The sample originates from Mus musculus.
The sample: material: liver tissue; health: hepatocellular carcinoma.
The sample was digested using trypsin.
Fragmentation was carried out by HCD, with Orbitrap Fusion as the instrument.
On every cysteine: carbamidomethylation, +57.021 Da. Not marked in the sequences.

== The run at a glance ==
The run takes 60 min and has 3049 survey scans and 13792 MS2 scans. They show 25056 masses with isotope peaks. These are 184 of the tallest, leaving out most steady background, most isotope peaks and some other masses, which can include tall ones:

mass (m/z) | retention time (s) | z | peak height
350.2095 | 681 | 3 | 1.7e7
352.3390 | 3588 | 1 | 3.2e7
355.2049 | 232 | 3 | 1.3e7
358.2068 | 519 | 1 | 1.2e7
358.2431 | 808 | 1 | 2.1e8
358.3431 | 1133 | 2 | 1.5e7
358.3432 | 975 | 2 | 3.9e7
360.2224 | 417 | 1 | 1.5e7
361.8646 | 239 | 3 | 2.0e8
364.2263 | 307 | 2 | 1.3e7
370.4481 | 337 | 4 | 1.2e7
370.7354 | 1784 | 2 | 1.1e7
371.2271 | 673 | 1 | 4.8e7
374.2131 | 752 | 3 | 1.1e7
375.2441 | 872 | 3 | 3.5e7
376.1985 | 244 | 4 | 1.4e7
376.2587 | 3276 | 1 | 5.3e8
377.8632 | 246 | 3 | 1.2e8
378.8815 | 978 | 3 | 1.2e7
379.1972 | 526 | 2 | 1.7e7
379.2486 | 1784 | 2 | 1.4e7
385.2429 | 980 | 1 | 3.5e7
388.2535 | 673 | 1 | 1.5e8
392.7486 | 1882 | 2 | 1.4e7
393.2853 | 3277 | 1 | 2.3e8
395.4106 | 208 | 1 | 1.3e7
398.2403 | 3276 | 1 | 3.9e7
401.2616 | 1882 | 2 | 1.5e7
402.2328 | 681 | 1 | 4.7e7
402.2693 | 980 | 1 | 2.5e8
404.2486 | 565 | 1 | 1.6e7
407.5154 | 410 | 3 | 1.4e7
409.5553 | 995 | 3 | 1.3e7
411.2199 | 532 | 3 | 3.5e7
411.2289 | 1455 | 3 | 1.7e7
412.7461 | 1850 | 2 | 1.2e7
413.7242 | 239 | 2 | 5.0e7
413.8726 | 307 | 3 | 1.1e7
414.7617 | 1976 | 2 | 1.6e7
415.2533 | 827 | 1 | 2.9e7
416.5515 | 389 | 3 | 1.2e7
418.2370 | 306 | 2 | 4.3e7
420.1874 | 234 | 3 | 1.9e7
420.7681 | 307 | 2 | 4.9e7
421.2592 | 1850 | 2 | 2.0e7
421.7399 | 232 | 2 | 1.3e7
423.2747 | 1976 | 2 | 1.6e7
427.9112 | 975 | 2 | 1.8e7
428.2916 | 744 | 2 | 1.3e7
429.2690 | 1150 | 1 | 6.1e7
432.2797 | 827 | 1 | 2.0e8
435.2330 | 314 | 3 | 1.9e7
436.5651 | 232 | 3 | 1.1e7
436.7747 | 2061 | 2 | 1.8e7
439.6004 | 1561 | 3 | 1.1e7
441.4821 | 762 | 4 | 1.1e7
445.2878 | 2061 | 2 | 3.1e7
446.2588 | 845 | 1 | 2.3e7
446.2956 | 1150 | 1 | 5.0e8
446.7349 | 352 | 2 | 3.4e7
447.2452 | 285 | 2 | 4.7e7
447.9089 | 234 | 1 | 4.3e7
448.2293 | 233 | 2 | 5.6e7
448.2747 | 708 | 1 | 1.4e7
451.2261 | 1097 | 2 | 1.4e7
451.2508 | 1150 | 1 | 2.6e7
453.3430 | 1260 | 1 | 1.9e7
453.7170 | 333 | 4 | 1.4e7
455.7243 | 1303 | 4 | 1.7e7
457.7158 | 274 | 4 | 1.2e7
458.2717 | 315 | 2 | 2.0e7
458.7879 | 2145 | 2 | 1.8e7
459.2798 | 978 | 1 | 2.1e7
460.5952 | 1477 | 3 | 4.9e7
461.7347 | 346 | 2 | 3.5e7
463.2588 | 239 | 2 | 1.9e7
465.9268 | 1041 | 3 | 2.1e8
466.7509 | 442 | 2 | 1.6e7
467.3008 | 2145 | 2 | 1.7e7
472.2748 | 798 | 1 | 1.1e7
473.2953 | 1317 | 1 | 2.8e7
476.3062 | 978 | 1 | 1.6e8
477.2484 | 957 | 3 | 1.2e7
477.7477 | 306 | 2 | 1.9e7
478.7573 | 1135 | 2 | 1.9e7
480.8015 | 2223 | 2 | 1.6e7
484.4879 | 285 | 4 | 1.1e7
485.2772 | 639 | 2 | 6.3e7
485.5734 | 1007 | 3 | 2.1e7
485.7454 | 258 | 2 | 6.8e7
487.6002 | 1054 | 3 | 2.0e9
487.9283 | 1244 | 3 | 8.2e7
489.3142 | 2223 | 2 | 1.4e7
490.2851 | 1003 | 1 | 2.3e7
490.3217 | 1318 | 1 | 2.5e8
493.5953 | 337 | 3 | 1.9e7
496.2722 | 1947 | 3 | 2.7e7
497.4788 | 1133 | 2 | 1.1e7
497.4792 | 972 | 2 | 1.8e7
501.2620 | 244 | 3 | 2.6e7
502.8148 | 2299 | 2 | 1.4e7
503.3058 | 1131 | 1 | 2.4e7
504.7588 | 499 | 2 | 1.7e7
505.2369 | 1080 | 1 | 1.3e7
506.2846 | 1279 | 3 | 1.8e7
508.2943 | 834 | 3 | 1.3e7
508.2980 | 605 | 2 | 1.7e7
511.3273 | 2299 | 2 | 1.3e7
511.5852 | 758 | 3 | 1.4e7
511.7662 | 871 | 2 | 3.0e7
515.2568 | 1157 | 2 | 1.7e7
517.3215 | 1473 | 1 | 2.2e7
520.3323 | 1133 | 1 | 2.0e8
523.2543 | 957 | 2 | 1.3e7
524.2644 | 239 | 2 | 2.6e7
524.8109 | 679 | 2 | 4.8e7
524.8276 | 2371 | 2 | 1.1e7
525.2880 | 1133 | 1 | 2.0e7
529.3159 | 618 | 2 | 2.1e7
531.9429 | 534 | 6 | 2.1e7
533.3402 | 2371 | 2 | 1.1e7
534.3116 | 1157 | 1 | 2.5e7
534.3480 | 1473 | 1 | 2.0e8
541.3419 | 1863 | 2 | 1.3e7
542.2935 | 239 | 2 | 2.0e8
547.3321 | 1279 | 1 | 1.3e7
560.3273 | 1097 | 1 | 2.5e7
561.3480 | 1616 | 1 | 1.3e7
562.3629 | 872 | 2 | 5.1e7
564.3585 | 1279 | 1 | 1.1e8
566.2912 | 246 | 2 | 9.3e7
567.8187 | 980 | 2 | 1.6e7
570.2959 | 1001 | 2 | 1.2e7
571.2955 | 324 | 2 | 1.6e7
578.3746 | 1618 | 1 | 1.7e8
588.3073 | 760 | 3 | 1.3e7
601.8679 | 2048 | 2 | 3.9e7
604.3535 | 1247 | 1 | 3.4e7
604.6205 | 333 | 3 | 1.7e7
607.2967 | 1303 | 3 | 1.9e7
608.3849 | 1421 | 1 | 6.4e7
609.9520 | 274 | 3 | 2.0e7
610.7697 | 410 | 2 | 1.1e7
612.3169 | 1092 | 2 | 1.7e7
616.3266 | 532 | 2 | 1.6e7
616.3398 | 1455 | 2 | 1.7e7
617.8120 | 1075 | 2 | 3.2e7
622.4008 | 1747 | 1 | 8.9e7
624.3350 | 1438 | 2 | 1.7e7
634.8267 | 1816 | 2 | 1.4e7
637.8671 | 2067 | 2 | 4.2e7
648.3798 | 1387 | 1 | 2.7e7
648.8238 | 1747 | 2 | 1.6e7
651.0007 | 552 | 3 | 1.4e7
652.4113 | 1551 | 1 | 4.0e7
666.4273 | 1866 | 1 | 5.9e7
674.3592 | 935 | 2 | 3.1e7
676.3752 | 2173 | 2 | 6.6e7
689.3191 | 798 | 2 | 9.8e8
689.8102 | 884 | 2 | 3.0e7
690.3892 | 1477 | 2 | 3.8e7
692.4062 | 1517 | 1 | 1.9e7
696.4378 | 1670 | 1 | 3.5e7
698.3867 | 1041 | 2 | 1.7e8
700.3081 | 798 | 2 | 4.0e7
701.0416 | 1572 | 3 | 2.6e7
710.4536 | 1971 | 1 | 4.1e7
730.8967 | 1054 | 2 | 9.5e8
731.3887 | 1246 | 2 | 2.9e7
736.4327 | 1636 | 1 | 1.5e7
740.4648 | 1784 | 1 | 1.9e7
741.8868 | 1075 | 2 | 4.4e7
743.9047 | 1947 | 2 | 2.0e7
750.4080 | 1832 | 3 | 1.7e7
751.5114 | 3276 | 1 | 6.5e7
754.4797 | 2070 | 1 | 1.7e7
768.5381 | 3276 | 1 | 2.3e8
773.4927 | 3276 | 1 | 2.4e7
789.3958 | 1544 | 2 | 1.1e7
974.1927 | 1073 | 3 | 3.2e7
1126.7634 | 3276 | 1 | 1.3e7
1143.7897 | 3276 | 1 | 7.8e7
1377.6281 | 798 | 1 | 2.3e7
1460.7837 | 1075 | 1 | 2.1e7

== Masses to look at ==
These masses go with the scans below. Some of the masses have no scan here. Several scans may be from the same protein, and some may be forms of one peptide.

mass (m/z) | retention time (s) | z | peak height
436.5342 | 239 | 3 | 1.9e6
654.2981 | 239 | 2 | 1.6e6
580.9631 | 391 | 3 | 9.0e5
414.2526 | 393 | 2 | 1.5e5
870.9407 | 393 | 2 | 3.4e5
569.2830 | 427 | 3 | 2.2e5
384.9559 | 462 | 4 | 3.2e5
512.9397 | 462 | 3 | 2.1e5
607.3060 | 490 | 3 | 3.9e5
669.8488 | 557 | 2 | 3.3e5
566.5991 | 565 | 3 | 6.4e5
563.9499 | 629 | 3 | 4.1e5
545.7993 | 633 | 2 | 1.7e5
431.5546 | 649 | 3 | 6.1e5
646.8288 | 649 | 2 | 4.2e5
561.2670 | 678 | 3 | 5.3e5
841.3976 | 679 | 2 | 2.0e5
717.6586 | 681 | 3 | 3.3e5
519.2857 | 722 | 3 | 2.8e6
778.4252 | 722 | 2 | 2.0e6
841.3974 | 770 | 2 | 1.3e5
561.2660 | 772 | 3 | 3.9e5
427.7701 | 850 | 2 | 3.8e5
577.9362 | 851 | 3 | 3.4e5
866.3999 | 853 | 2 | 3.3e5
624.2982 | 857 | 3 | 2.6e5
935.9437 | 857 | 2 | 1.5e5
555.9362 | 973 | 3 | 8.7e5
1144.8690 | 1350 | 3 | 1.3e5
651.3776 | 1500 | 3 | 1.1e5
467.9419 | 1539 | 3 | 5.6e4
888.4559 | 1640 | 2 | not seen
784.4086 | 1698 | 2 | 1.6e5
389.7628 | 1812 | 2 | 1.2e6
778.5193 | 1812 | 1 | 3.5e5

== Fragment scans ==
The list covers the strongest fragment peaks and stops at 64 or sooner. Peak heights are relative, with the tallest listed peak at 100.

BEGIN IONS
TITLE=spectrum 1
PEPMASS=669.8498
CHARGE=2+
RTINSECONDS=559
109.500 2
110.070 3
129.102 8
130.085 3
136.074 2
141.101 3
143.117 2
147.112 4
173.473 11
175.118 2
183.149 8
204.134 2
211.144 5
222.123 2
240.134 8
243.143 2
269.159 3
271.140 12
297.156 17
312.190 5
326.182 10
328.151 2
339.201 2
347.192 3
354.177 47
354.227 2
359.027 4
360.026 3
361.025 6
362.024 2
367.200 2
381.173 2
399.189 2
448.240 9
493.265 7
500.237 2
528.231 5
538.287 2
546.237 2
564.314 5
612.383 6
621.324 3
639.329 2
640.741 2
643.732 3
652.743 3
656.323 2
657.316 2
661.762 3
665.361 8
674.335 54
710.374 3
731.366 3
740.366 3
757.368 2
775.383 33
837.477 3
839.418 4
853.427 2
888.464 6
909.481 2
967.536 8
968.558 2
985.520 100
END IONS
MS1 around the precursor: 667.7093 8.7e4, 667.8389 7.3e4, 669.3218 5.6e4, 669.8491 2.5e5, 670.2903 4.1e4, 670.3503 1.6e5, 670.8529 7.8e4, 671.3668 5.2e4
Best hit: (pyro)-QK(gg)PITPETAEK - 99%
Fragment assignments: {"147.112": "y1", "347.192": "y3", "448.240": "y4", "674.335": "y6", "775.383": "y7", "888.464": "y8", "985.520": "y9", "493.265": "y9²⁺", "354.177": "b2", "564.314": "b4", "665.361": "b5", "129.102": "y1-H2O", "130.085": "y1-NH3", "656.323": "y6-H2O", "757.368": "y7-H2O", "326.182": "a2", "183.149": "internal PI-CO", "211.144": "internal PI", "312.190": "internal PIT", "328.151": "internal TPE", "399.189": "internal PETA", "528.231": "internal PETAE", "538.287": "internal PITPE"}

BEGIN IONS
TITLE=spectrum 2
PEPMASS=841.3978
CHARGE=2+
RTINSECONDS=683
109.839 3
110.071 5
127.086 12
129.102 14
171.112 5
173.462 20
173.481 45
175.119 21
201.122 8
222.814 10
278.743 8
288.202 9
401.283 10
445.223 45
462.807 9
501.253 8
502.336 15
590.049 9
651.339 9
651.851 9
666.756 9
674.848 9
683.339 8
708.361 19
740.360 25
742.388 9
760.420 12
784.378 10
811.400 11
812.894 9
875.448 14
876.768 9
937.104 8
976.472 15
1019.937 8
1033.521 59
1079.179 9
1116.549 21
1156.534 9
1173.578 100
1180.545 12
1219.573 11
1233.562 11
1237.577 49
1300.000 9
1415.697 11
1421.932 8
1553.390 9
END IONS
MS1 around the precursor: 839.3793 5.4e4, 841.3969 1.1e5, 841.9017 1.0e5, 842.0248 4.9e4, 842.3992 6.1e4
Best hit: AMK(gg)GM(ox)GTDEETLIR - 99%
Fragment assignments: {"175.119": "y1", "288.202": "y2", "401.283": "y3", "502.336": "y4", "760.420": "y6", "875.448": "y7", "1033.521": "y9", "1180.545": "y10", "1237.577": "y11", "740.360": "y12²⁺", "445.223": "b3", "1116.549": "y10-CH4SO", "1173.578": "y11-CH4SO", "1219.573": "y11-H2O", "708.361": "y12-CH4SO²⁺"}

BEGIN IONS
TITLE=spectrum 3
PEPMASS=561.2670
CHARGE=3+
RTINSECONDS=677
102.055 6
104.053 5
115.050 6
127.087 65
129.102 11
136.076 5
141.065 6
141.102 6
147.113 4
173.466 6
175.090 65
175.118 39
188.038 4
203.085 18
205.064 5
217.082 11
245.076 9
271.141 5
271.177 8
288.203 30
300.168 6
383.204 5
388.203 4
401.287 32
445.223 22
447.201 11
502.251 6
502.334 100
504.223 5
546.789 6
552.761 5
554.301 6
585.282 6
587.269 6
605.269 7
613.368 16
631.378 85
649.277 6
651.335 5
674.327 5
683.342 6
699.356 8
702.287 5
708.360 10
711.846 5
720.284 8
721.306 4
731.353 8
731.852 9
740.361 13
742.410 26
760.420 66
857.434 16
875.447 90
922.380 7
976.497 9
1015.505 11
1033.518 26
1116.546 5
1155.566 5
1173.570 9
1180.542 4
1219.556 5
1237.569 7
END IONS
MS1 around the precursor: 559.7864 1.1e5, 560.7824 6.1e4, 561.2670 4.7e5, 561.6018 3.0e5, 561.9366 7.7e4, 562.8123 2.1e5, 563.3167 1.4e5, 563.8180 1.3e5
The same neutral mass as scan 2, in a different charge state and at about the same time. Shared peaks include that scan's y3, y4, y6, y7, y9, y10, y11 and y12²⁺.
Best hit: AMK(gg)GM(ox)GTDEETLIR - 99%
Fragment assignments: {"175.118": "y1", "288.203": "y2", "401.287": "y3", "502.334": "y4", "631.378": "y5", "760.420": "y6", "875.447": "y7", "976.497": "y8", "1033.518": "y9", "1180.542": "y10", "1237.569": "y11", "740.361": "y12²⁺", "203.085": "b2", "445.223": "b3", "502.251": "b4", "649.277": "b5", "922.380": "b8", "271.177": "y2-NH3", "613.368": "y5-H2O", "742.410": "y6-H2O", "857.434": "y7-H2O", "1015.505": "y9-H2O", "1116.546": "y10-CH4SO", "1173.570": "y11-CH4SO", "1219.556": "y11-H2O", "708.360": "y12-CH4SO²⁺", "731.353": "y12-H2O²⁺", "731.852": "y12-NH3²⁺", "585.282": "b5-CH4SO", "175.090": "a2", "205.064": "internal GM(ox)", "217.082": "internal TD", "245.076": "internal DE", "300.168": "internal K(gg)G", "447.201": "internal K(gg)GM(ox)", "504.223": "internal K(gg)GM(ox)G", "102.055": "imm(E)", "104.053": "imm(M)"}

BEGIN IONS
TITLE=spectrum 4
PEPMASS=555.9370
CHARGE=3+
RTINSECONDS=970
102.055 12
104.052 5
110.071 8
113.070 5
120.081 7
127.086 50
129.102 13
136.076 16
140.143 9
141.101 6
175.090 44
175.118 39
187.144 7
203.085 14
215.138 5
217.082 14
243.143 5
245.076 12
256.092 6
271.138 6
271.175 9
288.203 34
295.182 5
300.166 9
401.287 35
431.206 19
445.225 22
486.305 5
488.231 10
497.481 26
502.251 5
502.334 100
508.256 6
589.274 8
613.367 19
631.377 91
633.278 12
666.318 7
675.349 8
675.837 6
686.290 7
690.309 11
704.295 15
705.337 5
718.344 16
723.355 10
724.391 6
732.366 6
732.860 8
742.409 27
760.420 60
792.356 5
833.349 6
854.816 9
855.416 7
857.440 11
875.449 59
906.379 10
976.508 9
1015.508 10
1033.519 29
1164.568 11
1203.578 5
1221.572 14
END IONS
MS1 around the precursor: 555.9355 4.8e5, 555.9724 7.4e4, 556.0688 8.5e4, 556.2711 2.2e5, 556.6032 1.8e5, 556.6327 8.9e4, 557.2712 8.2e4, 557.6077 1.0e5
Compared with scan 3, the neutral mass is about 15.99 Da lighter. The peaks in common include scan 3's y2, y3, y4, y5, y6, y7, y8 and y9. Shifted by that mass, divided by the ion's charge: that scan's b5 to 633.278, b8 to 906.379, y10 to 1164.568, y11 to 1221.572, y12²⁺ to 732.366.
Best hit: AMK(gg)GMGTDEETLIR - 99%
Fragment assignments: {"175.118": "y1", "288.203": "y2", "401.287": "y3", "502.334": "y4", "631.377": "y5", "760.420": "y6", "875.449": "y7", "976.508": "y8", "1033.519": "y9", "1164.568": "y10", "1221.572": "y11", "732.366": "y12²⁺", "203.085": "b2", "445.225": "b3", "502.251": "b4", "633.278": "b5", "690.309": "b6", "906.379": "b8", "271.175": "y2-NH3", "613.367": "y5-H2O", "742.409": "y6-H2O", "857.440": "y7-H2O", "1015.508": "y9-H2O", "508.256": "y9-H2O²⁺", "1203.578": "y11-H2O", "723.355": "y12-H2O²⁺", "175.090": "a2", "187.144": "internal TL-CO", "215.138": "internal TL", "217.082": "internal TD", "245.076": "internal DE", "300.166": "internal K(gg)G", "431.206": "internal MK(gg)G", "488.231": "internal K(gg)GMG", "102.055": "imm(E)", "104.052": "imm(M)"}

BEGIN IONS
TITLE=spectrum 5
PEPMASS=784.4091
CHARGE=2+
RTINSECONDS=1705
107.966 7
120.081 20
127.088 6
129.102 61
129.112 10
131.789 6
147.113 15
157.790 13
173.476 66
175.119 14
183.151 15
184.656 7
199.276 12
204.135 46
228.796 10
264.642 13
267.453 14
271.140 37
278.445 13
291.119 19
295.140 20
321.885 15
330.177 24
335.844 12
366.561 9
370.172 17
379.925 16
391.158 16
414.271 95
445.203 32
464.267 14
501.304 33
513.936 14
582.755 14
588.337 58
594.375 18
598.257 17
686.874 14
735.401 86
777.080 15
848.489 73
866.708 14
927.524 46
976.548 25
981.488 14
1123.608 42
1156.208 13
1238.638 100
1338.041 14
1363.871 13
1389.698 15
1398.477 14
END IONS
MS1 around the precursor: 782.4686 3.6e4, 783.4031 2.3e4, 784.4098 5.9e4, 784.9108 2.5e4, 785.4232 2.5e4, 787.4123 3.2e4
Best hit: SK(gg)DFQLFSSPLGK - 99%
Fragment assignments: {"147.113": "y1", "204.135": "y2", "414.271": "y4", "501.304": "y5", "588.337": "y6", "735.401": "y7", "848.489": "y8", "976.548": "y9", "1123.608": "y10", "1238.638": "y11", "330.177": "b2", "445.203": "b3", "129.102": "y1-H2O", "391.158": "internal DFQ", "120.081": "imm(F)"}

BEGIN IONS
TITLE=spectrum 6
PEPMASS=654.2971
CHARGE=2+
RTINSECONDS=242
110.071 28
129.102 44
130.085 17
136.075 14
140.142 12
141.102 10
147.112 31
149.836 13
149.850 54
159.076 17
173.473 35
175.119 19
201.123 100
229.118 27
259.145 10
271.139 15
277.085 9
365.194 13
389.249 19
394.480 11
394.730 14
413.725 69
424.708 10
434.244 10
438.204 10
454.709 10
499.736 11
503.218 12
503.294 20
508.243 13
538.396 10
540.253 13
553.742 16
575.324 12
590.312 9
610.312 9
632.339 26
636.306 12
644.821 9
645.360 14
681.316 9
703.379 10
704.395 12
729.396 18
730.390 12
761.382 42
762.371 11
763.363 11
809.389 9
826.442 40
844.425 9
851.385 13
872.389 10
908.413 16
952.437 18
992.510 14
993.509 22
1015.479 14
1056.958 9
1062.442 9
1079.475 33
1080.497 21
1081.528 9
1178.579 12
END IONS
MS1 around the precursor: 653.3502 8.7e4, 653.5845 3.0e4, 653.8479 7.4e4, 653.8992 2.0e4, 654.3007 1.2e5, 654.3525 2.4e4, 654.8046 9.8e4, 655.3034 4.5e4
Best hit: DLGNM(ox)EENK(gg)K - 99%
Fragment assignments: {"147.112": "y1", "389.249": "y2", "503.294": "y3", "632.339": "y4", "761.382": "y5", "908.413": "y6", "454.709": "y6²⁺", "1079.475": "y8", "540.253": "y8²⁺", "229.118": "b2", "129.102": "y1-H2O", "130.085": "y1-NH3", "503.218": "y7-NH3²⁺", "1015.479": "y8-CH4SO", "1062.442": "y8-NH3", "508.243": "y8-CH4SO²⁺", "201.123": "a2"}

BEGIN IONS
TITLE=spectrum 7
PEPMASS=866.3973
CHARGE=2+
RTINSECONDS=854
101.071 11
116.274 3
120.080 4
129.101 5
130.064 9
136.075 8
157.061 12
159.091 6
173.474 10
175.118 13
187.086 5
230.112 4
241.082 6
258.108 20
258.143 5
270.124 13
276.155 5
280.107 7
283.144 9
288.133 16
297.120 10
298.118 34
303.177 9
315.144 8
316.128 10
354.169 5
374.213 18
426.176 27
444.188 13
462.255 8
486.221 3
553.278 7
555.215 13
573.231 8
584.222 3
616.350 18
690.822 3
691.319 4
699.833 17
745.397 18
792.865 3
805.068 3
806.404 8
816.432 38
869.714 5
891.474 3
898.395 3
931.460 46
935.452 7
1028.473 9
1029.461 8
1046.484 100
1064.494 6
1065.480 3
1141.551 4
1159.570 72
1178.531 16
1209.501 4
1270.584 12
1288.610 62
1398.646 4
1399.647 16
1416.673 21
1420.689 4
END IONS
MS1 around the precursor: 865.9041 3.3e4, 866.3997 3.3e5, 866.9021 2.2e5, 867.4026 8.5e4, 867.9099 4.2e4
Best hit: EWQELDDAEK(gg)AQR - 99%
Fragment assignments: {"175.118": "y1", "303.177": "y2", "374.213": "y3", "616.350": "y4", "745.397": "y5", "816.432": "y6", "931.460": "y7", "1046.484": "y8", "1159.570": "y9", "1288.610": "y10", "1416.673": "y11", "316.128": "b2", "444.188": "b3", "573.231": "b4", "1028.473": "y8-H2O", "1029.461": "y8-NH3", "1141.551": "y9-H2O", "1398.646": "y11-H2O", "1399.647": "y11-NH3", "699.833": "y11-H2O²⁺", "792.865": "y12-H2O²⁺", "298.118": "b2-H2O", "426.176": "b3-H2O", "555.215": "b4-H2O", "288.133": "a2", "230.112": "internal QE-CO", "258.108": "internal QE", "315.144": "internal WQ", "486.221": "internal QELD", "101.071": "imm(Q)", "159.091": "imm(W)"}

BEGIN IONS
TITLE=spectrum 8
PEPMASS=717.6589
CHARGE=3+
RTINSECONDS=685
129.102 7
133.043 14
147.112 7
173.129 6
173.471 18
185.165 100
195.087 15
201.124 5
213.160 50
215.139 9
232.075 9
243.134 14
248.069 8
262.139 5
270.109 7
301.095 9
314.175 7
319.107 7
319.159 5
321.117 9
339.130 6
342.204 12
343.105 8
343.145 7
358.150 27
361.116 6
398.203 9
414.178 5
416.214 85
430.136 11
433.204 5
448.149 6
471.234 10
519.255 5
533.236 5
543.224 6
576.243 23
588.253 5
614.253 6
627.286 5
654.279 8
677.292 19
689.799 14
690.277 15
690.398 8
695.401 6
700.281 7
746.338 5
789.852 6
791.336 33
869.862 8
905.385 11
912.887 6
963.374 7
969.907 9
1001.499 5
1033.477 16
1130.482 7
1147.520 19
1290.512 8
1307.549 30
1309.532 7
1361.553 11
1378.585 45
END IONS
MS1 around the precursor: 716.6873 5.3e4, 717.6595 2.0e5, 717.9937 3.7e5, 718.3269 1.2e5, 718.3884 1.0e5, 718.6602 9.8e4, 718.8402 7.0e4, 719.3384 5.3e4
Best hit: VLEACSIACNK(gg)NTCPGDK - 99%
Fragment assignments: {"147.112": "y1", "262.139": "y2", "319.159": "y3", "416.214": "y4", "576.243": "y5", "677.292": "y6", "791.336": "y7", "1033.477": "y8", "1147.520": "y9", "1307.549": "y10", "654.279": "y10²⁺", "1378.585": "y11", "689.799": "y11²⁺", "746.338": "y12²⁺", "789.852": "y13²⁺", "869.862": "y14²⁺", "905.385": "y15²⁺", "969.907": "y16²⁺", "213.160": "b2", "342.204": "b3", "129.102": "y1-H2O", "398.203": "y4-H2O", "1130.482": "y9-NH3", "1290.512": "y10-NH3", "1361.553": "y11-NH3", "185.165": "a2", "173.129": "internal SI-CO", "201.124": "internal SI", "215.139": "internal LE-CO", "232.075": "internal AC", "243.134": "internal LE", "248.069": "internal CS", "270.109": "internal PGD", "301.095": "internal ACS-H2O", "319.107": "internal ACS", "343.105": "internal EAC-H2O", "361.116": "internal EAC", "430.136": "internal CPGD", "448.149": "internal EACS", "471.234": "internal NK(gg)N", "588.253": "internal ACNK(gg)", "133.043": "imm(C(cam))"}

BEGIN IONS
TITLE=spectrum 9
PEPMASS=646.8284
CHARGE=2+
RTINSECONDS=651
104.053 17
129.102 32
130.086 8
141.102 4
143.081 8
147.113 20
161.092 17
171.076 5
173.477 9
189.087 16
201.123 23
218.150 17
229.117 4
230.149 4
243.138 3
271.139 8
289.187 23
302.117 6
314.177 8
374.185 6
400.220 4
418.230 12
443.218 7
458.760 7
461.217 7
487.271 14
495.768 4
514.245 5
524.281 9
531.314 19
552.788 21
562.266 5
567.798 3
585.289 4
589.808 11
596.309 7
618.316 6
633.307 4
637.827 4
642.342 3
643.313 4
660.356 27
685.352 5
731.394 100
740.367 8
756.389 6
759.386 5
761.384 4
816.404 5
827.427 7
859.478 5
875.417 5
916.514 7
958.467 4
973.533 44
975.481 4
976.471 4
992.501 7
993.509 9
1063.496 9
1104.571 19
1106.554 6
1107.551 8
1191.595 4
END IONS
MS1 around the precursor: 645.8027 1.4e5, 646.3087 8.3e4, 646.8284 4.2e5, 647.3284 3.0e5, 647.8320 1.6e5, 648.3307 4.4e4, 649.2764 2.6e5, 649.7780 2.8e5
Best hit: TSMK(gg)AELEAAK - 99%
Fragment assignments: {"147.113": "y1", "218.150": "y2", "289.187": "y3", "418.230": "y4", "531.314": "y5", "660.356": "y6", "731.394": "y7", "973.533": "y8", "487.271": "y8²⁺", "1104.571": "y9", "552.788": "y9²⁺", "1191.595": "y10", "596.309": "y10²⁺", "189.087": "b2", "562.266": "b4", "633.307": "b5", "129.102": "y1-H2O", "130.086": "y1-NH3", "201.123": "y2-NH3", "400.220": "y4-H2O", "642.342": "y6-H2O", "171.076": "b2-H2O", "302.117": "b3-H2O", "161.092": "a2", "637.827": "prec-H2O²⁺", "143.081": "internal AA", "374.185": "internal MK(gg)", "461.217": "internal SMK(gg)", "104.053": "imm(M)"}

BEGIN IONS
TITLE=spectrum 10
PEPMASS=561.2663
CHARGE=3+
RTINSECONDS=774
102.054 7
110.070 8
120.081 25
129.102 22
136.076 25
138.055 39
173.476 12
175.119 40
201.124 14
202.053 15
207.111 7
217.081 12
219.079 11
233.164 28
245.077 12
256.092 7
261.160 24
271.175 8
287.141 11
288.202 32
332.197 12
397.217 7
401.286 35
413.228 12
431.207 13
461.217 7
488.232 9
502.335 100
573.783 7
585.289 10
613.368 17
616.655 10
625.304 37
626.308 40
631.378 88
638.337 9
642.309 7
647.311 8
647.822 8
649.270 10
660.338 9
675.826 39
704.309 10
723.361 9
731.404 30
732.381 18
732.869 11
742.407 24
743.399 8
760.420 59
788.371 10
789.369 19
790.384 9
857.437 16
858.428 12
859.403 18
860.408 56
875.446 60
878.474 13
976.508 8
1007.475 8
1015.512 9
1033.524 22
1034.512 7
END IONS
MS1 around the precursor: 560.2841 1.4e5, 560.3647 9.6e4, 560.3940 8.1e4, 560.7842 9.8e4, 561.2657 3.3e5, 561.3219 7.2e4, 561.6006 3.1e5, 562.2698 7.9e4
Same precursor as scan 3, but 2 min later. A modification may sit on another residue here, which would move the fragments between the two sites. The peaks in common include scan 3's y1, y2, y3, y4, y5, y6, y7 and y9.
Best hit: AM(ox)K(gg)GMGTDEETLIR - 99%
Fragment assignments: {"175.119": "y1", "288.202": "y2", "401.286": "y3", "502.335": "y4", "631.378": "y5", "760.420": "y6", "875.446": "y7", "1033.524": "y9", "219.079": "b2", "461.217": "b3", "271.175": "y2-NH3", "613.368": "y5-H2O", "742.407": "y6-H2O", "743.399": "y6-NH3", "857.437": "y7-H2O", "1015.512": "y9-H2O", "723.361": "y12-H2O²⁺", "397.217": "b3-CH4SO", "217.081": "internal TD", "245.077": "internal DE", "431.207": "internal K(gg)GM", "488.232": "internal K(gg)GMG", "102.054": "imm(E)"}

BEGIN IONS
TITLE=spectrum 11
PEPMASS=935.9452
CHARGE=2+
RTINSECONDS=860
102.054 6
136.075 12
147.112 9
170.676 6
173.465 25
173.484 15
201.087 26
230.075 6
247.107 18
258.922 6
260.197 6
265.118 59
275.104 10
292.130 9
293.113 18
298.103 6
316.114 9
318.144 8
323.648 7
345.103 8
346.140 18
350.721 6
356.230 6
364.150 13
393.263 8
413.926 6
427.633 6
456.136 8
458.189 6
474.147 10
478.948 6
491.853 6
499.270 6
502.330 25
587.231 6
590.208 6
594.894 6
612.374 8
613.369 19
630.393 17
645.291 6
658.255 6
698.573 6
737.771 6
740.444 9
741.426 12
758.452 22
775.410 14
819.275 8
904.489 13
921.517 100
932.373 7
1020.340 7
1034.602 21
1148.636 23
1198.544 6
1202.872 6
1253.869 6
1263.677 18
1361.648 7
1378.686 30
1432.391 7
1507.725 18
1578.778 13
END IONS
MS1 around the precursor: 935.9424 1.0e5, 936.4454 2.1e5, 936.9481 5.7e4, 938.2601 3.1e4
Best hit: EYAEDDNIYQQK(gg)IK - 99%
Fragment assignments: {"147.112": "y1", "260.197": "y2", "502.330": "y3", "630.393": "y4", "758.452": "y5", "921.517": "y6", "1034.602": "y7", "1148.636": "y8", "1263.677": "y9", "1378.686": "y10", "1507.725": "y11", "1578.778": "y12", "293.113": "b2", "364.150": "b3", "613.369": "y4-NH3", "741.426": "y5-NH3", "904.489": "y6-NH3", "1361.648": "y10-NH3", "275.104": "b2-H2O", "346.140": "b3-H2O", "590.208": "b5-H2O", "819.275": "b7-H2O", "932.373": "b8-H2O", "102.054": "a1", "265.118": "a2", "201.087": "internal AE", "230.075": "internal DN", "292.130": "internal YQ", "298.103": "internal AED-H2O", "316.114": "internal AED", "345.103": "internal DDN", "356.230": "internal K(gg)I", "458.189": "internal DDNI", "474.147": "internal EDDN", "136.075": "imm(Y)"}

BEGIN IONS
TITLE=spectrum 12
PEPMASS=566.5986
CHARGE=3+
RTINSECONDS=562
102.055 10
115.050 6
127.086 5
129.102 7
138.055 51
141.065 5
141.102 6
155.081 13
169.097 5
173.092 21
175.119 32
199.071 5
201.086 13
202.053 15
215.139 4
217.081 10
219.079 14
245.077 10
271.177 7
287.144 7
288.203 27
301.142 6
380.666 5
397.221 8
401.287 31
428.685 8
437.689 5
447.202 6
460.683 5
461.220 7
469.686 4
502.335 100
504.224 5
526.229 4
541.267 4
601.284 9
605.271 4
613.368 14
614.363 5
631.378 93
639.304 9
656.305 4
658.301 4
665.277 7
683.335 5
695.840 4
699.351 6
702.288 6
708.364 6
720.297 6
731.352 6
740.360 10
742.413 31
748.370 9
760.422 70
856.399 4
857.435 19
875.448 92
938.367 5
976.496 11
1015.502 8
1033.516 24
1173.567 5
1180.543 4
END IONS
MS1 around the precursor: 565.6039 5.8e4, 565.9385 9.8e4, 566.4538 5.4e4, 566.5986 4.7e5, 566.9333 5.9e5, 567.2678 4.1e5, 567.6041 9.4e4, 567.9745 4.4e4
Relative to scan 2, this peptide measures about 15.99 Da heavier. The peaks in common include scan 2's y2, y3, y4, y6, y7, y9, y10 and y12²⁺. Shifted by that mass: that scan's b3 to 461.220.
Best hit: AM(ox)K(gg)GM(ox)GTDEETLIR - 99%
Fragment assignments: {"175.119": "y1", "288.203": "y2", "401.287": "y3", "502.335": "y4", "631.378": "y5", "760.422": "y6", "875.448": "y7", "976.496": "y8", "1033.516": "y9", "1180.543": "y10", "740.360": "y12²⁺", "219.079": "b2", "461.220": "b3", "665.277": "b5", "938.367": "b8", "469.686": "b8²⁺", "271.177": "y2-NH3", "613.368": "y5-H2O", "742.413": "y6-H2O", "857.435": "y7-H2O", "1015.502": "y9-H2O", "1173.567": "y11-CH4SO", "708.364": "y12-CH4SO²⁺", "731.352": "y12-H2O²⁺", "155.081": "b2-CH4SO", "397.221": "b3-CH4SO", "658.301": "b6-CH4SO", "460.683": "b8-H2O²⁺", "199.071": "internal TD-H2O", "215.139": "internal TL", "217.081": "internal TD", "245.077": "internal DE", "447.202": "internal M(ox)K(gg)G", "504.224": "internal K(gg)GM(ox)G", "102.055": "imm(E)"}

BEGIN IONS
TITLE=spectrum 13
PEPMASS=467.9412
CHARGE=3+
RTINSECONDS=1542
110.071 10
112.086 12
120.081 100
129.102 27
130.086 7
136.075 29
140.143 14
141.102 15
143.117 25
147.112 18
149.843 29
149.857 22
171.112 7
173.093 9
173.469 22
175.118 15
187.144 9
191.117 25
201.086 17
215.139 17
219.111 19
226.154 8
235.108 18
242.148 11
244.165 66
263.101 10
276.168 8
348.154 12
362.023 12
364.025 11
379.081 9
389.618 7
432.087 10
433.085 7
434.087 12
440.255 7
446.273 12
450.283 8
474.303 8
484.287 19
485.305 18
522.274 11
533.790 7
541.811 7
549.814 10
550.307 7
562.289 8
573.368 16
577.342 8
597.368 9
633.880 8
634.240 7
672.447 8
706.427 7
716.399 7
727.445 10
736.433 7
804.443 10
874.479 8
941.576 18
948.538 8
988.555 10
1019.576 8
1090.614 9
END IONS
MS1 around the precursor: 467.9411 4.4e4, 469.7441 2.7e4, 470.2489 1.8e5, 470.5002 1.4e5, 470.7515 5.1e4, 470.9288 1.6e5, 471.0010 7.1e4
Best hit: FAELTLK(gg)AGIPK - 99%
Fragment assignments: {"147.112": "y1", "244.165": "y2", "485.305": "y5", "727.445": "y6", "941.576": "y8", "219.111": "b2", "348.154": "b3", "562.289": "b5", "129.102": "y1-H2O", "130.086": "y1-NH3", "226.154": "y2-H2O", "191.117": "a2", "242.148": "internal AGI", "484.287": "internal LK(gg)AG", "120.081": "imm(F)"}

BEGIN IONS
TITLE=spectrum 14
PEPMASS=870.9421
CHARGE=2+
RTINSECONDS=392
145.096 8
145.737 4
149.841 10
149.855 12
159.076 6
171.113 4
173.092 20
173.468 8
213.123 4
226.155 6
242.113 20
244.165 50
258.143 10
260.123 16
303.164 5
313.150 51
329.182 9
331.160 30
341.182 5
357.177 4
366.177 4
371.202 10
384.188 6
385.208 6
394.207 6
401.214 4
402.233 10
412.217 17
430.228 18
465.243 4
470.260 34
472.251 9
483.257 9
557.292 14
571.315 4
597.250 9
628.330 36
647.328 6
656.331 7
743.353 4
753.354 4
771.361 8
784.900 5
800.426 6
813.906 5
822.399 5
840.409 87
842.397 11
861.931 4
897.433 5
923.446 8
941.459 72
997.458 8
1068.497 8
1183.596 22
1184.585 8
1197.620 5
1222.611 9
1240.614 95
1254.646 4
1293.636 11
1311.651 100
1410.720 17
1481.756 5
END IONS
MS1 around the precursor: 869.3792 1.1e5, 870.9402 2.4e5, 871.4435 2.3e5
Best hit: TASAVAGK(gg)TPDASPEPK - 99%
Fragment assignments: {"244.165": "y2", "470.260": "y4", "557.292": "y5", "628.330": "y6", "743.353": "y7", "840.409": "y8", "941.459": "y9", "1183.596": "y10", "1240.614": "y11", "1311.651": "y12", "656.331": "y12²⁺", "1410.720": "y13", "1481.756": "y14", "784.900": "y15²⁺", "173.092": "b2", "260.123": "b3", "331.160": "b4", "430.228": "b5", "800.426": "b8", "1184.585": "b12", "226.155": "y2-H2O", "822.399": "y8-H2O", "923.446": "y9-H2O", "1222.611": "y11-H2O", "1293.636": "y12-H2O", "647.328": "y12-H2O²⁺", "242.113": "b3-H2O", "313.150": "b4-H2O", "412.217": "b5-H2O", "483.257": "b6-H2O", "145.096": "a2", "303.164": "a4", "402.233": "a5", "861.931": "prec-H2O²⁺", "159.076": "internal AS", "171.113": "internal AV", "258.143": "internal SAV", "329.182": "internal ASAV", "371.202": "internal AGK(gg)", "401.214": "internal GK(gg)T", "472.251": "internal AGK(gg)T", "597.250": "internal PDASPE"}

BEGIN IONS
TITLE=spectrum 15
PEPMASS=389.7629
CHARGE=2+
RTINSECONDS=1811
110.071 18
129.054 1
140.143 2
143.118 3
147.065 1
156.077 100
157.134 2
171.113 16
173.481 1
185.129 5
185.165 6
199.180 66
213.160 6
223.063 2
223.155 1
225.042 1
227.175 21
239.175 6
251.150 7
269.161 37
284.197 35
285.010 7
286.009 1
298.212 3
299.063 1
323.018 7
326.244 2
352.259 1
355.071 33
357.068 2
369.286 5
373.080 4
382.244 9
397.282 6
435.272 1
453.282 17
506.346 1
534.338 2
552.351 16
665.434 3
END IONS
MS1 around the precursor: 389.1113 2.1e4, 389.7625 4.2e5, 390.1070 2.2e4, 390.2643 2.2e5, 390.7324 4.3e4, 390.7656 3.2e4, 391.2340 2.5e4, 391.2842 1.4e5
Best hit: LLVALLH - 99%
Fragment assignments: {"156.077": "y1", "269.161": "y2", "382.244": "y3", "453.282": "y4", "552.351": "y5", "665.434": "y6", "227.175": "b2", "326.244": "b3", "397.282": "b4", "251.150": "y2-H2O", "435.272": "y4-H2O", "199.180": "a2", "369.286": "a4", "143.118": "internal VA-CO", "157.134": "internal AL-CO", "171.113": "internal VA", "185.129": "internal AL", "185.165": "internal LV-CO", "213.160": "internal LV", "284.197": "internal LVA", "298.212": "internal ALL", "110.071": "imm(H)"}

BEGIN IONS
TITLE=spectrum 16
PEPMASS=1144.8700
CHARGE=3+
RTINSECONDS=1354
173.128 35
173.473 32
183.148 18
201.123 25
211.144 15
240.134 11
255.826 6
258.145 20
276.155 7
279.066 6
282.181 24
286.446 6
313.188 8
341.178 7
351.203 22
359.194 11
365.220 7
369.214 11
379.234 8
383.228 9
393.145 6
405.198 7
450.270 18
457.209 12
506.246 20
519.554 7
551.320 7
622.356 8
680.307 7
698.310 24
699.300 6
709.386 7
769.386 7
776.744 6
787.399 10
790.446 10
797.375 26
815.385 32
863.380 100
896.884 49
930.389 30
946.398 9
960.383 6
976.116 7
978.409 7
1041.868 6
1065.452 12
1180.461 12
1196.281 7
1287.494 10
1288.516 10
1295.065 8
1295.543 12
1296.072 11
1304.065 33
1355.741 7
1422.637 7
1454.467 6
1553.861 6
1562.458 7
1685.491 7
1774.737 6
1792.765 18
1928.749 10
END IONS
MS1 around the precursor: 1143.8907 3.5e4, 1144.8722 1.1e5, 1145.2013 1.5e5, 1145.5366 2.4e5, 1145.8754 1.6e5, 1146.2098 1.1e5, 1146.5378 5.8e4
Best hit: TVGTPIASVPGSTNTGTVPGSEK(gg)DSDPMETEEK - 90%
Fragment assignments: {"276.155": "y2", "405.198": "y3", "506.246": "y4", "863.380": "y7", "978.409": "y8", "1065.452": "y9", "1180.461": "y10", "1792.765": "y15", "896.884": "y15²⁺", "1304.065": "y24²⁺", "201.123": "b2", "258.145": "b3", "359.194": "b4", "960.383": "y8-H2O", "1774.737": "y15-H2O", "1295.065": "y24-H2O²⁺", "1295.543": "y24-NH3²⁺", "240.134": "b3-H2O", "341.178": "b4-H2O", "551.320": "b6-H2O", "622.356": "b7-H2O", "709.386": "b8-H2O", "173.128": "a2", "183.148": "internal PI-CO", "211.144": "internal PI", "282.181": "internal PIA", "369.214": "internal GTPI", "383.228": "internal TPIA"}

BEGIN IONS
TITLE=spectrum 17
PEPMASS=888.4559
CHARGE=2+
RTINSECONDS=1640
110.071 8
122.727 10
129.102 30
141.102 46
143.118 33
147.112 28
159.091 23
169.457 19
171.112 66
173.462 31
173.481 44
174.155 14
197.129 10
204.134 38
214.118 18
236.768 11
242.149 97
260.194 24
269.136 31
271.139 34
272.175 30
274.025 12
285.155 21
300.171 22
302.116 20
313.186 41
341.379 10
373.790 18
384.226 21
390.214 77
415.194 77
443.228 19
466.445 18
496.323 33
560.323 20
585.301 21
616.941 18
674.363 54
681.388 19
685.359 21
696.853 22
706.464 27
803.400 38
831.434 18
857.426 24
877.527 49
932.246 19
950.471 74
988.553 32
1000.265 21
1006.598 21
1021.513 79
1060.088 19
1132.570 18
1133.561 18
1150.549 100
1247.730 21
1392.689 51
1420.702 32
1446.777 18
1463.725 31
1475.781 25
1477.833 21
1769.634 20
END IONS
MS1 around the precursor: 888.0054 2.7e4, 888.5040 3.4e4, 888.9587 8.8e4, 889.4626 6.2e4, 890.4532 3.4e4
Best hit: AVAAAK(gg)EAFENGLWGK - 99%
Fragment assignments: {"147.112": "y1", "204.134": "y2", "390.214": "y3", "560.323": "y5", "674.363": "y6", "803.400": "y7", "950.471": "y8", "1021.513": "y9", "1150.549": "y10", "1392.689": "y11", "696.853": "y11²⁺", "1463.725": "y12", "171.112": "b2", "242.149": "b3", "313.186": "b4", "384.226": "b5", "129.102": "y1-H2O", "143.118": "a2", "214.118": "internal AAA", "272.175": "internal LW-CO", "285.155": "internal NGL", "300.171": "internal LW", "159.091": "imm(W)"}

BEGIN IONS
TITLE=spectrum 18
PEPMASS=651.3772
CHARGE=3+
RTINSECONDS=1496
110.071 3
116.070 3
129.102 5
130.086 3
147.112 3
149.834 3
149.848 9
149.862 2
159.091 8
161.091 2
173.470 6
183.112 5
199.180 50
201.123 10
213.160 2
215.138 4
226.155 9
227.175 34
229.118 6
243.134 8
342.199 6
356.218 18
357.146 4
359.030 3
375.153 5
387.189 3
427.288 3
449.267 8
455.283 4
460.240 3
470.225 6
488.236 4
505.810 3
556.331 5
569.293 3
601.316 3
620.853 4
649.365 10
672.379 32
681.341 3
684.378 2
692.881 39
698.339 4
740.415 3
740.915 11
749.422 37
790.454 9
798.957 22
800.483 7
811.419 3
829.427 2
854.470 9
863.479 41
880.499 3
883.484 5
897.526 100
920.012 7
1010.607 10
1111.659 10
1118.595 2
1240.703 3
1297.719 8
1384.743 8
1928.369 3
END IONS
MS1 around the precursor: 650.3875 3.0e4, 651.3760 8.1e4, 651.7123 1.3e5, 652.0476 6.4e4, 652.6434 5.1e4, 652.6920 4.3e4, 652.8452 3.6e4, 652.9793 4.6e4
Best hit: LLEVLSGETLPKPTK(gg)GR - 99%
Fragment assignments: {"672.379": "y5", "897.526": "y7", "449.267": "y7²⁺", "1010.607": "y8", "505.810": "y8²⁺", "1111.659": "y9", "556.331": "y9²⁺", "1240.703": "y10", "620.853": "y10²⁺", "1297.719": "y11", "649.365": "y11²⁺", "1384.743": "y12", "692.881": "y12²⁺", "749.422": "y13²⁺", "798.957": "y14²⁺", "863.479": "y15²⁺", "920.012": "y16²⁺", "227.175": "b2", "356.218": "b3", "455.283": "b4", "880.499": "y7-NH3", "740.415": "y13-H2O²⁺", "740.915": "y13-NH3²⁺", "854.470": "y15-H2O²⁺", "199.180": "a2", "427.288": "a4", "183.112": "internal LS-H2O", "201.123": "internal LS", "213.160": "internal VL", "215.138": "internal TL", "226.155": "internal PK", "229.118": "internal EV", "243.134": "internal LE", "342.199": "internal LEV", "375.153": "internal SGET", "387.189": "internal LSGE"}

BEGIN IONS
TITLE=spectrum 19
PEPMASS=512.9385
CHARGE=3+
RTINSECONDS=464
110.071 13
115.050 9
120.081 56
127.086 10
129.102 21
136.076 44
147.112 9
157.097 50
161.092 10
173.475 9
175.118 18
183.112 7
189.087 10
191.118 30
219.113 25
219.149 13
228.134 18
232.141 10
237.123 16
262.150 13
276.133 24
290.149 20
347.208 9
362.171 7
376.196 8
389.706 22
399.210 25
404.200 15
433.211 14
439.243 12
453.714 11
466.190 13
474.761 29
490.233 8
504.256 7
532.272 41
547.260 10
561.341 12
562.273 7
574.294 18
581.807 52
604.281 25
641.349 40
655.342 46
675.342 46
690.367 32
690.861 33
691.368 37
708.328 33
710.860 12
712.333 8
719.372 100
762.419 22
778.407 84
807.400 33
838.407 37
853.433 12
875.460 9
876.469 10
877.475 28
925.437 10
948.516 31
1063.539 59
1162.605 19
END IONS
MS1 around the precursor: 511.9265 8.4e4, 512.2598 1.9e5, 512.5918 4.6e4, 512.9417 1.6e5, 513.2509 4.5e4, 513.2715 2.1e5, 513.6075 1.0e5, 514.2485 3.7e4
Best hit: VGAFVDAVHK(gg)HSR - 99%
Fragment assignments: {"175.118": "y1", "262.150": "y2", "399.210": "y3", "641.349": "y4", "778.407": "y5", "389.706": "y5²⁺", "877.475": "y6", "439.243": "y6²⁺", "948.516": "y7", "474.761": "y7²⁺", "1063.539": "y8", "532.272": "y8²⁺", "1162.605": "y9", "581.807": "y9²⁺", "655.342": "y10²⁺", "690.861": "y11²⁺", "719.372": "y12²⁺", "157.097": "b2", "228.134": "b3", "710.860": "y12-NH3²⁺", "129.102": "a2", "191.118": "internal AF-CO", "219.113": "internal AF", "276.133": "internal GAF", "362.171": "internal FVD", "433.211": "internal AFVD", "110.071": "imm(H)", "120.081": "imm(F)", "691.368": "y11²⁺ 13C"}

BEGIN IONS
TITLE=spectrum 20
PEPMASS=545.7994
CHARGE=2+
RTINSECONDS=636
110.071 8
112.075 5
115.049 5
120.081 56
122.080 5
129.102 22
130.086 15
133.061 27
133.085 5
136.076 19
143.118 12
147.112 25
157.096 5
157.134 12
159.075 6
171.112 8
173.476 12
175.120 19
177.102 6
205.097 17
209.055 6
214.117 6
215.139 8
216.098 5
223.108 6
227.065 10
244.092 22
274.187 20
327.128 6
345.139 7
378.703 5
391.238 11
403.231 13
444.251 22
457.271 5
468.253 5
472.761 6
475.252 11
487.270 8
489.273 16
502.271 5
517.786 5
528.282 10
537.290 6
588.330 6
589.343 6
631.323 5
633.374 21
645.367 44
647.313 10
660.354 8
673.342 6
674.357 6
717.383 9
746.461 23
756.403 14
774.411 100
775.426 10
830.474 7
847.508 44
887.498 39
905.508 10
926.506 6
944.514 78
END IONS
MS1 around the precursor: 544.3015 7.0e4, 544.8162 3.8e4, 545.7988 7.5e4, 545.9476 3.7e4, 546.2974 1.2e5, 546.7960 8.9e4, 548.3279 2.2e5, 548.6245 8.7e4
Best hit: DQTLK(gg)MIK - 99%
Fragment assignments: {"147.112": "y1", "391.238": "y3", "633.374": "y4", "746.461": "y5", "847.508": "y6", "244.092": "b2", "345.139": "b3", "129.102": "y1-H2O", "130.086": "y1-NH3", "830.474": "y6-NH3", "227.065": "b2-NH3", "327.128": "b3-H2O", "216.098": "a2", "537.290": "prec-NH3²⁺", "487.270": "internal LK(gg)M"}

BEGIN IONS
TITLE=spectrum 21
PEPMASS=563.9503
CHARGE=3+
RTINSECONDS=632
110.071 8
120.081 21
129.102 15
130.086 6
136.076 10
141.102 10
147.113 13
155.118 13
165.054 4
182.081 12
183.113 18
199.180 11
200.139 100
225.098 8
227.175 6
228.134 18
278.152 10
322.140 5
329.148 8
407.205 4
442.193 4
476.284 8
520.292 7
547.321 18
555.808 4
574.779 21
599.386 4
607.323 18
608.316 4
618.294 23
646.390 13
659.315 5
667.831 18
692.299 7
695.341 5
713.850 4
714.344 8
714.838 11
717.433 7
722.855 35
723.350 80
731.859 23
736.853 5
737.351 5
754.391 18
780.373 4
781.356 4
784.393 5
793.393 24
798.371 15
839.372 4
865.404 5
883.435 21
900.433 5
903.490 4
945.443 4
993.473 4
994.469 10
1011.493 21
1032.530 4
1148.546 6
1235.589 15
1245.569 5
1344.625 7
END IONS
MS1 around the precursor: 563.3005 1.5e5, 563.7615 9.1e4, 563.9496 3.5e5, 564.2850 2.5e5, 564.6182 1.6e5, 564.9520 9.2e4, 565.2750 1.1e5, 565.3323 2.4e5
Best hit: NIQVSHQEFSK(gg)MK - 99%
Fragment assignments: {"147.113": "y1", "278.152": "y2", "520.292": "y3", "607.323": "y4", "754.391": "y5", "883.435": "y6", "1011.493": "y7", "1148.546": "y8", "574.779": "y8²⁺", "1235.589": "y9", "618.294": "y9²⁺", "667.831": "y10²⁺", "731.859": "y11²⁺", "228.134": "b2", "129.102": "y1-H2O", "130.086": "y1-NH3", "993.473": "y7-H2O", "994.469": "y7-NH3", "659.315": "y10-NH3²⁺", "722.855": "y11-H2O²⁺", "723.350": "y11-NH3²⁺", "200.139": "a2", "225.098": "internal SH", "110.071": "imm(H)", "120.081": "imm(F)"}

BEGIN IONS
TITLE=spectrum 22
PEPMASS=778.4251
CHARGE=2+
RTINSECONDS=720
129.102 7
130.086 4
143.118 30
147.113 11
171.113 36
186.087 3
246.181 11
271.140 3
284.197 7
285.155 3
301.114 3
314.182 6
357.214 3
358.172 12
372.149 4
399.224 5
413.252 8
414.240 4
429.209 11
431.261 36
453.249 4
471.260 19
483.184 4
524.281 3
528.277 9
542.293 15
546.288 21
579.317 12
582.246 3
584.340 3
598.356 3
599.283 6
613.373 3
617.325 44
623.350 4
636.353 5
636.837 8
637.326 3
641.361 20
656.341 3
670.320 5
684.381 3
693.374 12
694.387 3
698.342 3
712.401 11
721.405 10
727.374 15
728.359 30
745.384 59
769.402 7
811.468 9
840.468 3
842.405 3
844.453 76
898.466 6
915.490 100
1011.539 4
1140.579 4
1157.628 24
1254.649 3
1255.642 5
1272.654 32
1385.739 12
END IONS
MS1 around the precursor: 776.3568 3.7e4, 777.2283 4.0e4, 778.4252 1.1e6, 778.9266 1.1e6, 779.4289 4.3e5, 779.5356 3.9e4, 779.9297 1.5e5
Best hit: AVLDK(gg)AVQADGQVK - 99%
Fragment assignments: {"147.113": "y1", "246.181": "y2", "431.261": "y4", "546.288": "y5", "617.325": "y6", "745.384": "y7", "844.453": "y8", "915.490": "y9", "1157.628": "y10", "579.317": "y10²⁺", "1272.654": "y11", "636.837": "y11²⁺", "1385.739": "y12", "693.374": "y12²⁺", "171.113": "b2", "284.197": "b3", "399.224": "b4", "641.361": "b5", "712.401": "b6", "811.468": "b7", "129.102": "y1-H2O", "130.086": "y1-NH3", "357.214": "y3-NH3", "413.252": "y4-H2O", "528.277": "y5-H2O", "727.374": "y7-H2O", "728.359": "y7-NH3", "898.466": "y9-NH3", "1254.649": "y11-H2O", "623.350": "b5-H2O", "694.387": "b6-H2O", "143.118": "a2", "186.087": "internal GQ", "285.155": "internal GQV", "301.114": "internal DGQ", "314.182": "internal K(gg)A", "358.172": "internal DK(gg)", "372.149": "internal QADG", "429.209": "internal DK(gg)A", "471.260": "internal LDK(gg)", "542.293": "internal LDK(gg)A"}

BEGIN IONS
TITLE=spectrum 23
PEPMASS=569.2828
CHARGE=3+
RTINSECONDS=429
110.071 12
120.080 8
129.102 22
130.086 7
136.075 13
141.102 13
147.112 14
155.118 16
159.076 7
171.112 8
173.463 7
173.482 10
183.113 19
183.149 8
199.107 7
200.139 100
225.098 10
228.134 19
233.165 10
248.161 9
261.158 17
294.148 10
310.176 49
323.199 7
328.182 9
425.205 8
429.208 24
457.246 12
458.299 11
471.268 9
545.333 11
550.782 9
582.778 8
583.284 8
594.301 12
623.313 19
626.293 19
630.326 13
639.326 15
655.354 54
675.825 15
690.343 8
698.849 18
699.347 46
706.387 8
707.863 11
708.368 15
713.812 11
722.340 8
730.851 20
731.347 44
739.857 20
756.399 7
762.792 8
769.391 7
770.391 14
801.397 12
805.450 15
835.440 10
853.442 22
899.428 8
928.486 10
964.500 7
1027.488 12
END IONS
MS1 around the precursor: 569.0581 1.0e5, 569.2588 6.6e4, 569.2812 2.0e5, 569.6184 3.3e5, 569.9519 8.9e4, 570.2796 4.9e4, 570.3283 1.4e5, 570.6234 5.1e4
Against scan 21, the neutral mass is about 16.00 Da heavier. Shared peaks include scan 21's b2 and y1. Shifted by that mass: that scan's y2 to 294.148, y4 to 623.313, y5 to 770.391, y6 to 899.428, y7 to 1027.488.
Best hit: NIQVSHQEFSK(gg)M(ox)K - 99%
Fragment assignments: {"147.112": "y1", "294.148": "y2", "623.313": "y4", "770.391": "y5", "899.428": "y6", "1027.488": "y7", "582.778": "y8²⁺", "626.293": "y9²⁺", "675.825": "y10²⁺", "739.857": "y11²⁺", "228.134": "b2", "129.102": "y1-H2O", "130.086": "y1-NH3", "706.387": "y5-CH4SO", "730.851": "y11-H2O²⁺", "731.347": "y11-NH3²⁺", "200.139": "a2", "110.071": "imm(H)", "120.080": "imm(F)", "583.284": "y8²⁺ 13C"}

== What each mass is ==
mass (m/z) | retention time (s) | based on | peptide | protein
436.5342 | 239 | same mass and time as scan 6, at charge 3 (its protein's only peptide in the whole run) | DLGNM(ox)EENK(gg)K | Alcam (rests on one peptide)
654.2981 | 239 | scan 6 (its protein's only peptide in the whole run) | DLGNM(ox)EENK(gg)K | Alcam (rests on one peptide)
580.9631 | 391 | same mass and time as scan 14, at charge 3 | TASAVAGK(gg)TPDASPEPK | Psmd1
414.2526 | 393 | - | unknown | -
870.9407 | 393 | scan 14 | TASAVAGK(gg)TPDASPEPK | Psmd1
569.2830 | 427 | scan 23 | NIQVSHQEFSK(gg)M(ox)K | Pdcd6ip
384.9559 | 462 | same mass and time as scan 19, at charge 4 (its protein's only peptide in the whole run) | VGAFVDAVHK(gg)HSR | Urod (rests on one peptide)
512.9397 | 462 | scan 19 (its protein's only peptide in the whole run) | VGAFVDAVHK(gg)HSR | Urod (rests on one peptide)
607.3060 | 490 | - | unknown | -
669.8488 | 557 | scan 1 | (pyro)-QK(gg)PITPETAEK | Cdc42
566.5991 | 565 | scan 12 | AM(ox)K(gg)GM(ox)GTDEETLIR | Anxa13
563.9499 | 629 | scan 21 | NIQVSHQEFSK(gg)MK | Pdcd6ip
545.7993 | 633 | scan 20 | DQTLK(gg)MIK | Psmd1
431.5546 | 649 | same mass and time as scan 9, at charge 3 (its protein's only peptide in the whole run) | TSMK(gg)AELEAAK | Slc22a27 (rests on one peptide)
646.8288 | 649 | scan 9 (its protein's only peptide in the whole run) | TSMK(gg)AELEAAK | Slc22a27 (rests on one peptide)
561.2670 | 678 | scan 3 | AMK(gg)GM(ox)GTDEETLIR | Anxa13
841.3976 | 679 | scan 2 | AMK(gg)GM(ox)GTDEETLIR | Anxa13
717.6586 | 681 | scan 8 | VLEACSIACNK(gg)NTCPGDK | Shmt1
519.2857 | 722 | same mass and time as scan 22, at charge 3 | AVLDK(gg)AVQADGQVK | Pdcd6ip
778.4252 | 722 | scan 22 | AVLDK(gg)AVQADGQVK | Pdcd6ip
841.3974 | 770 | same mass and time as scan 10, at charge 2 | AM(ox)K(gg)GMGTDEETLIR | Anxa13
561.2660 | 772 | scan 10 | AM(ox)K(gg)GMGTDEETLIR | Anxa13
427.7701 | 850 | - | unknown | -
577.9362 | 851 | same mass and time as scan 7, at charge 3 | EWQELDDAEK(gg)AQR | Psmd2
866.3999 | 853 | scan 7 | EWQELDDAEK(gg)AQR | Psmd2
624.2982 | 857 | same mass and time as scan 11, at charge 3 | EYAEDDNIYQQK(gg)IK | Otub1
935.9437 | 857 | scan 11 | EYAEDDNIYQQK(gg)IK | Otub1
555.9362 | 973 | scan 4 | AMK(gg)GMGTDEETLIR | Anxa13
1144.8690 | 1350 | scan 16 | TVGTPIASVPGSTNTGTVPGSEK(gg)DSDPMETEEK | Psmd1
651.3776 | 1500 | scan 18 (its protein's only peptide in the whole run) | LLEVLSGETLPKPTK(gg)GR | Sptbn2 (rests on one peptide)
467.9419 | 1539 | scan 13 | FAELTLK(gg)AGIPK | Aldh1l1
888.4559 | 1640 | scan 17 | AVAAAK(gg)EAFENGLWGK | Aldh1l1
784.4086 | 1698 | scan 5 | SK(gg)DFQLFSSPLGK | Tf
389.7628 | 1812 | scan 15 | LLVALLH | Anxa13
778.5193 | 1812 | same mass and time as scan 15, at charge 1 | LLVALLH | Anxa13

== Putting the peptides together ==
- Scans 2, 3, 4, 10, 12 and 15: 2 peptides of Annexin A13 (Anxa13, Q99JG3). These scans cover residues 258-271 and 311-317 of its 317 residues.
- Scans 13 and 17: 2 peptides of Cytosolic 10-formyltetrahydrofolate dehydrogenase (Aldh1l1, Q8R0Y6). These scans cover residues 464-479 and 609-620 of its 902 residues.
- Scans 14, 16 and 20: 3 peptides of 26S proteasome non-ATPase regulatory subunit 1 (Psmd1, Q3TXS7). These scans cover residues 270-327 of its 953 residues.
- Scans 21, 22 and 23: 2 peptides of Programmed cell death 6-interacting protein (Pdcd6ip, Q9WU78). These scans cover residues 497-510 and 628-640 of its 869 residues.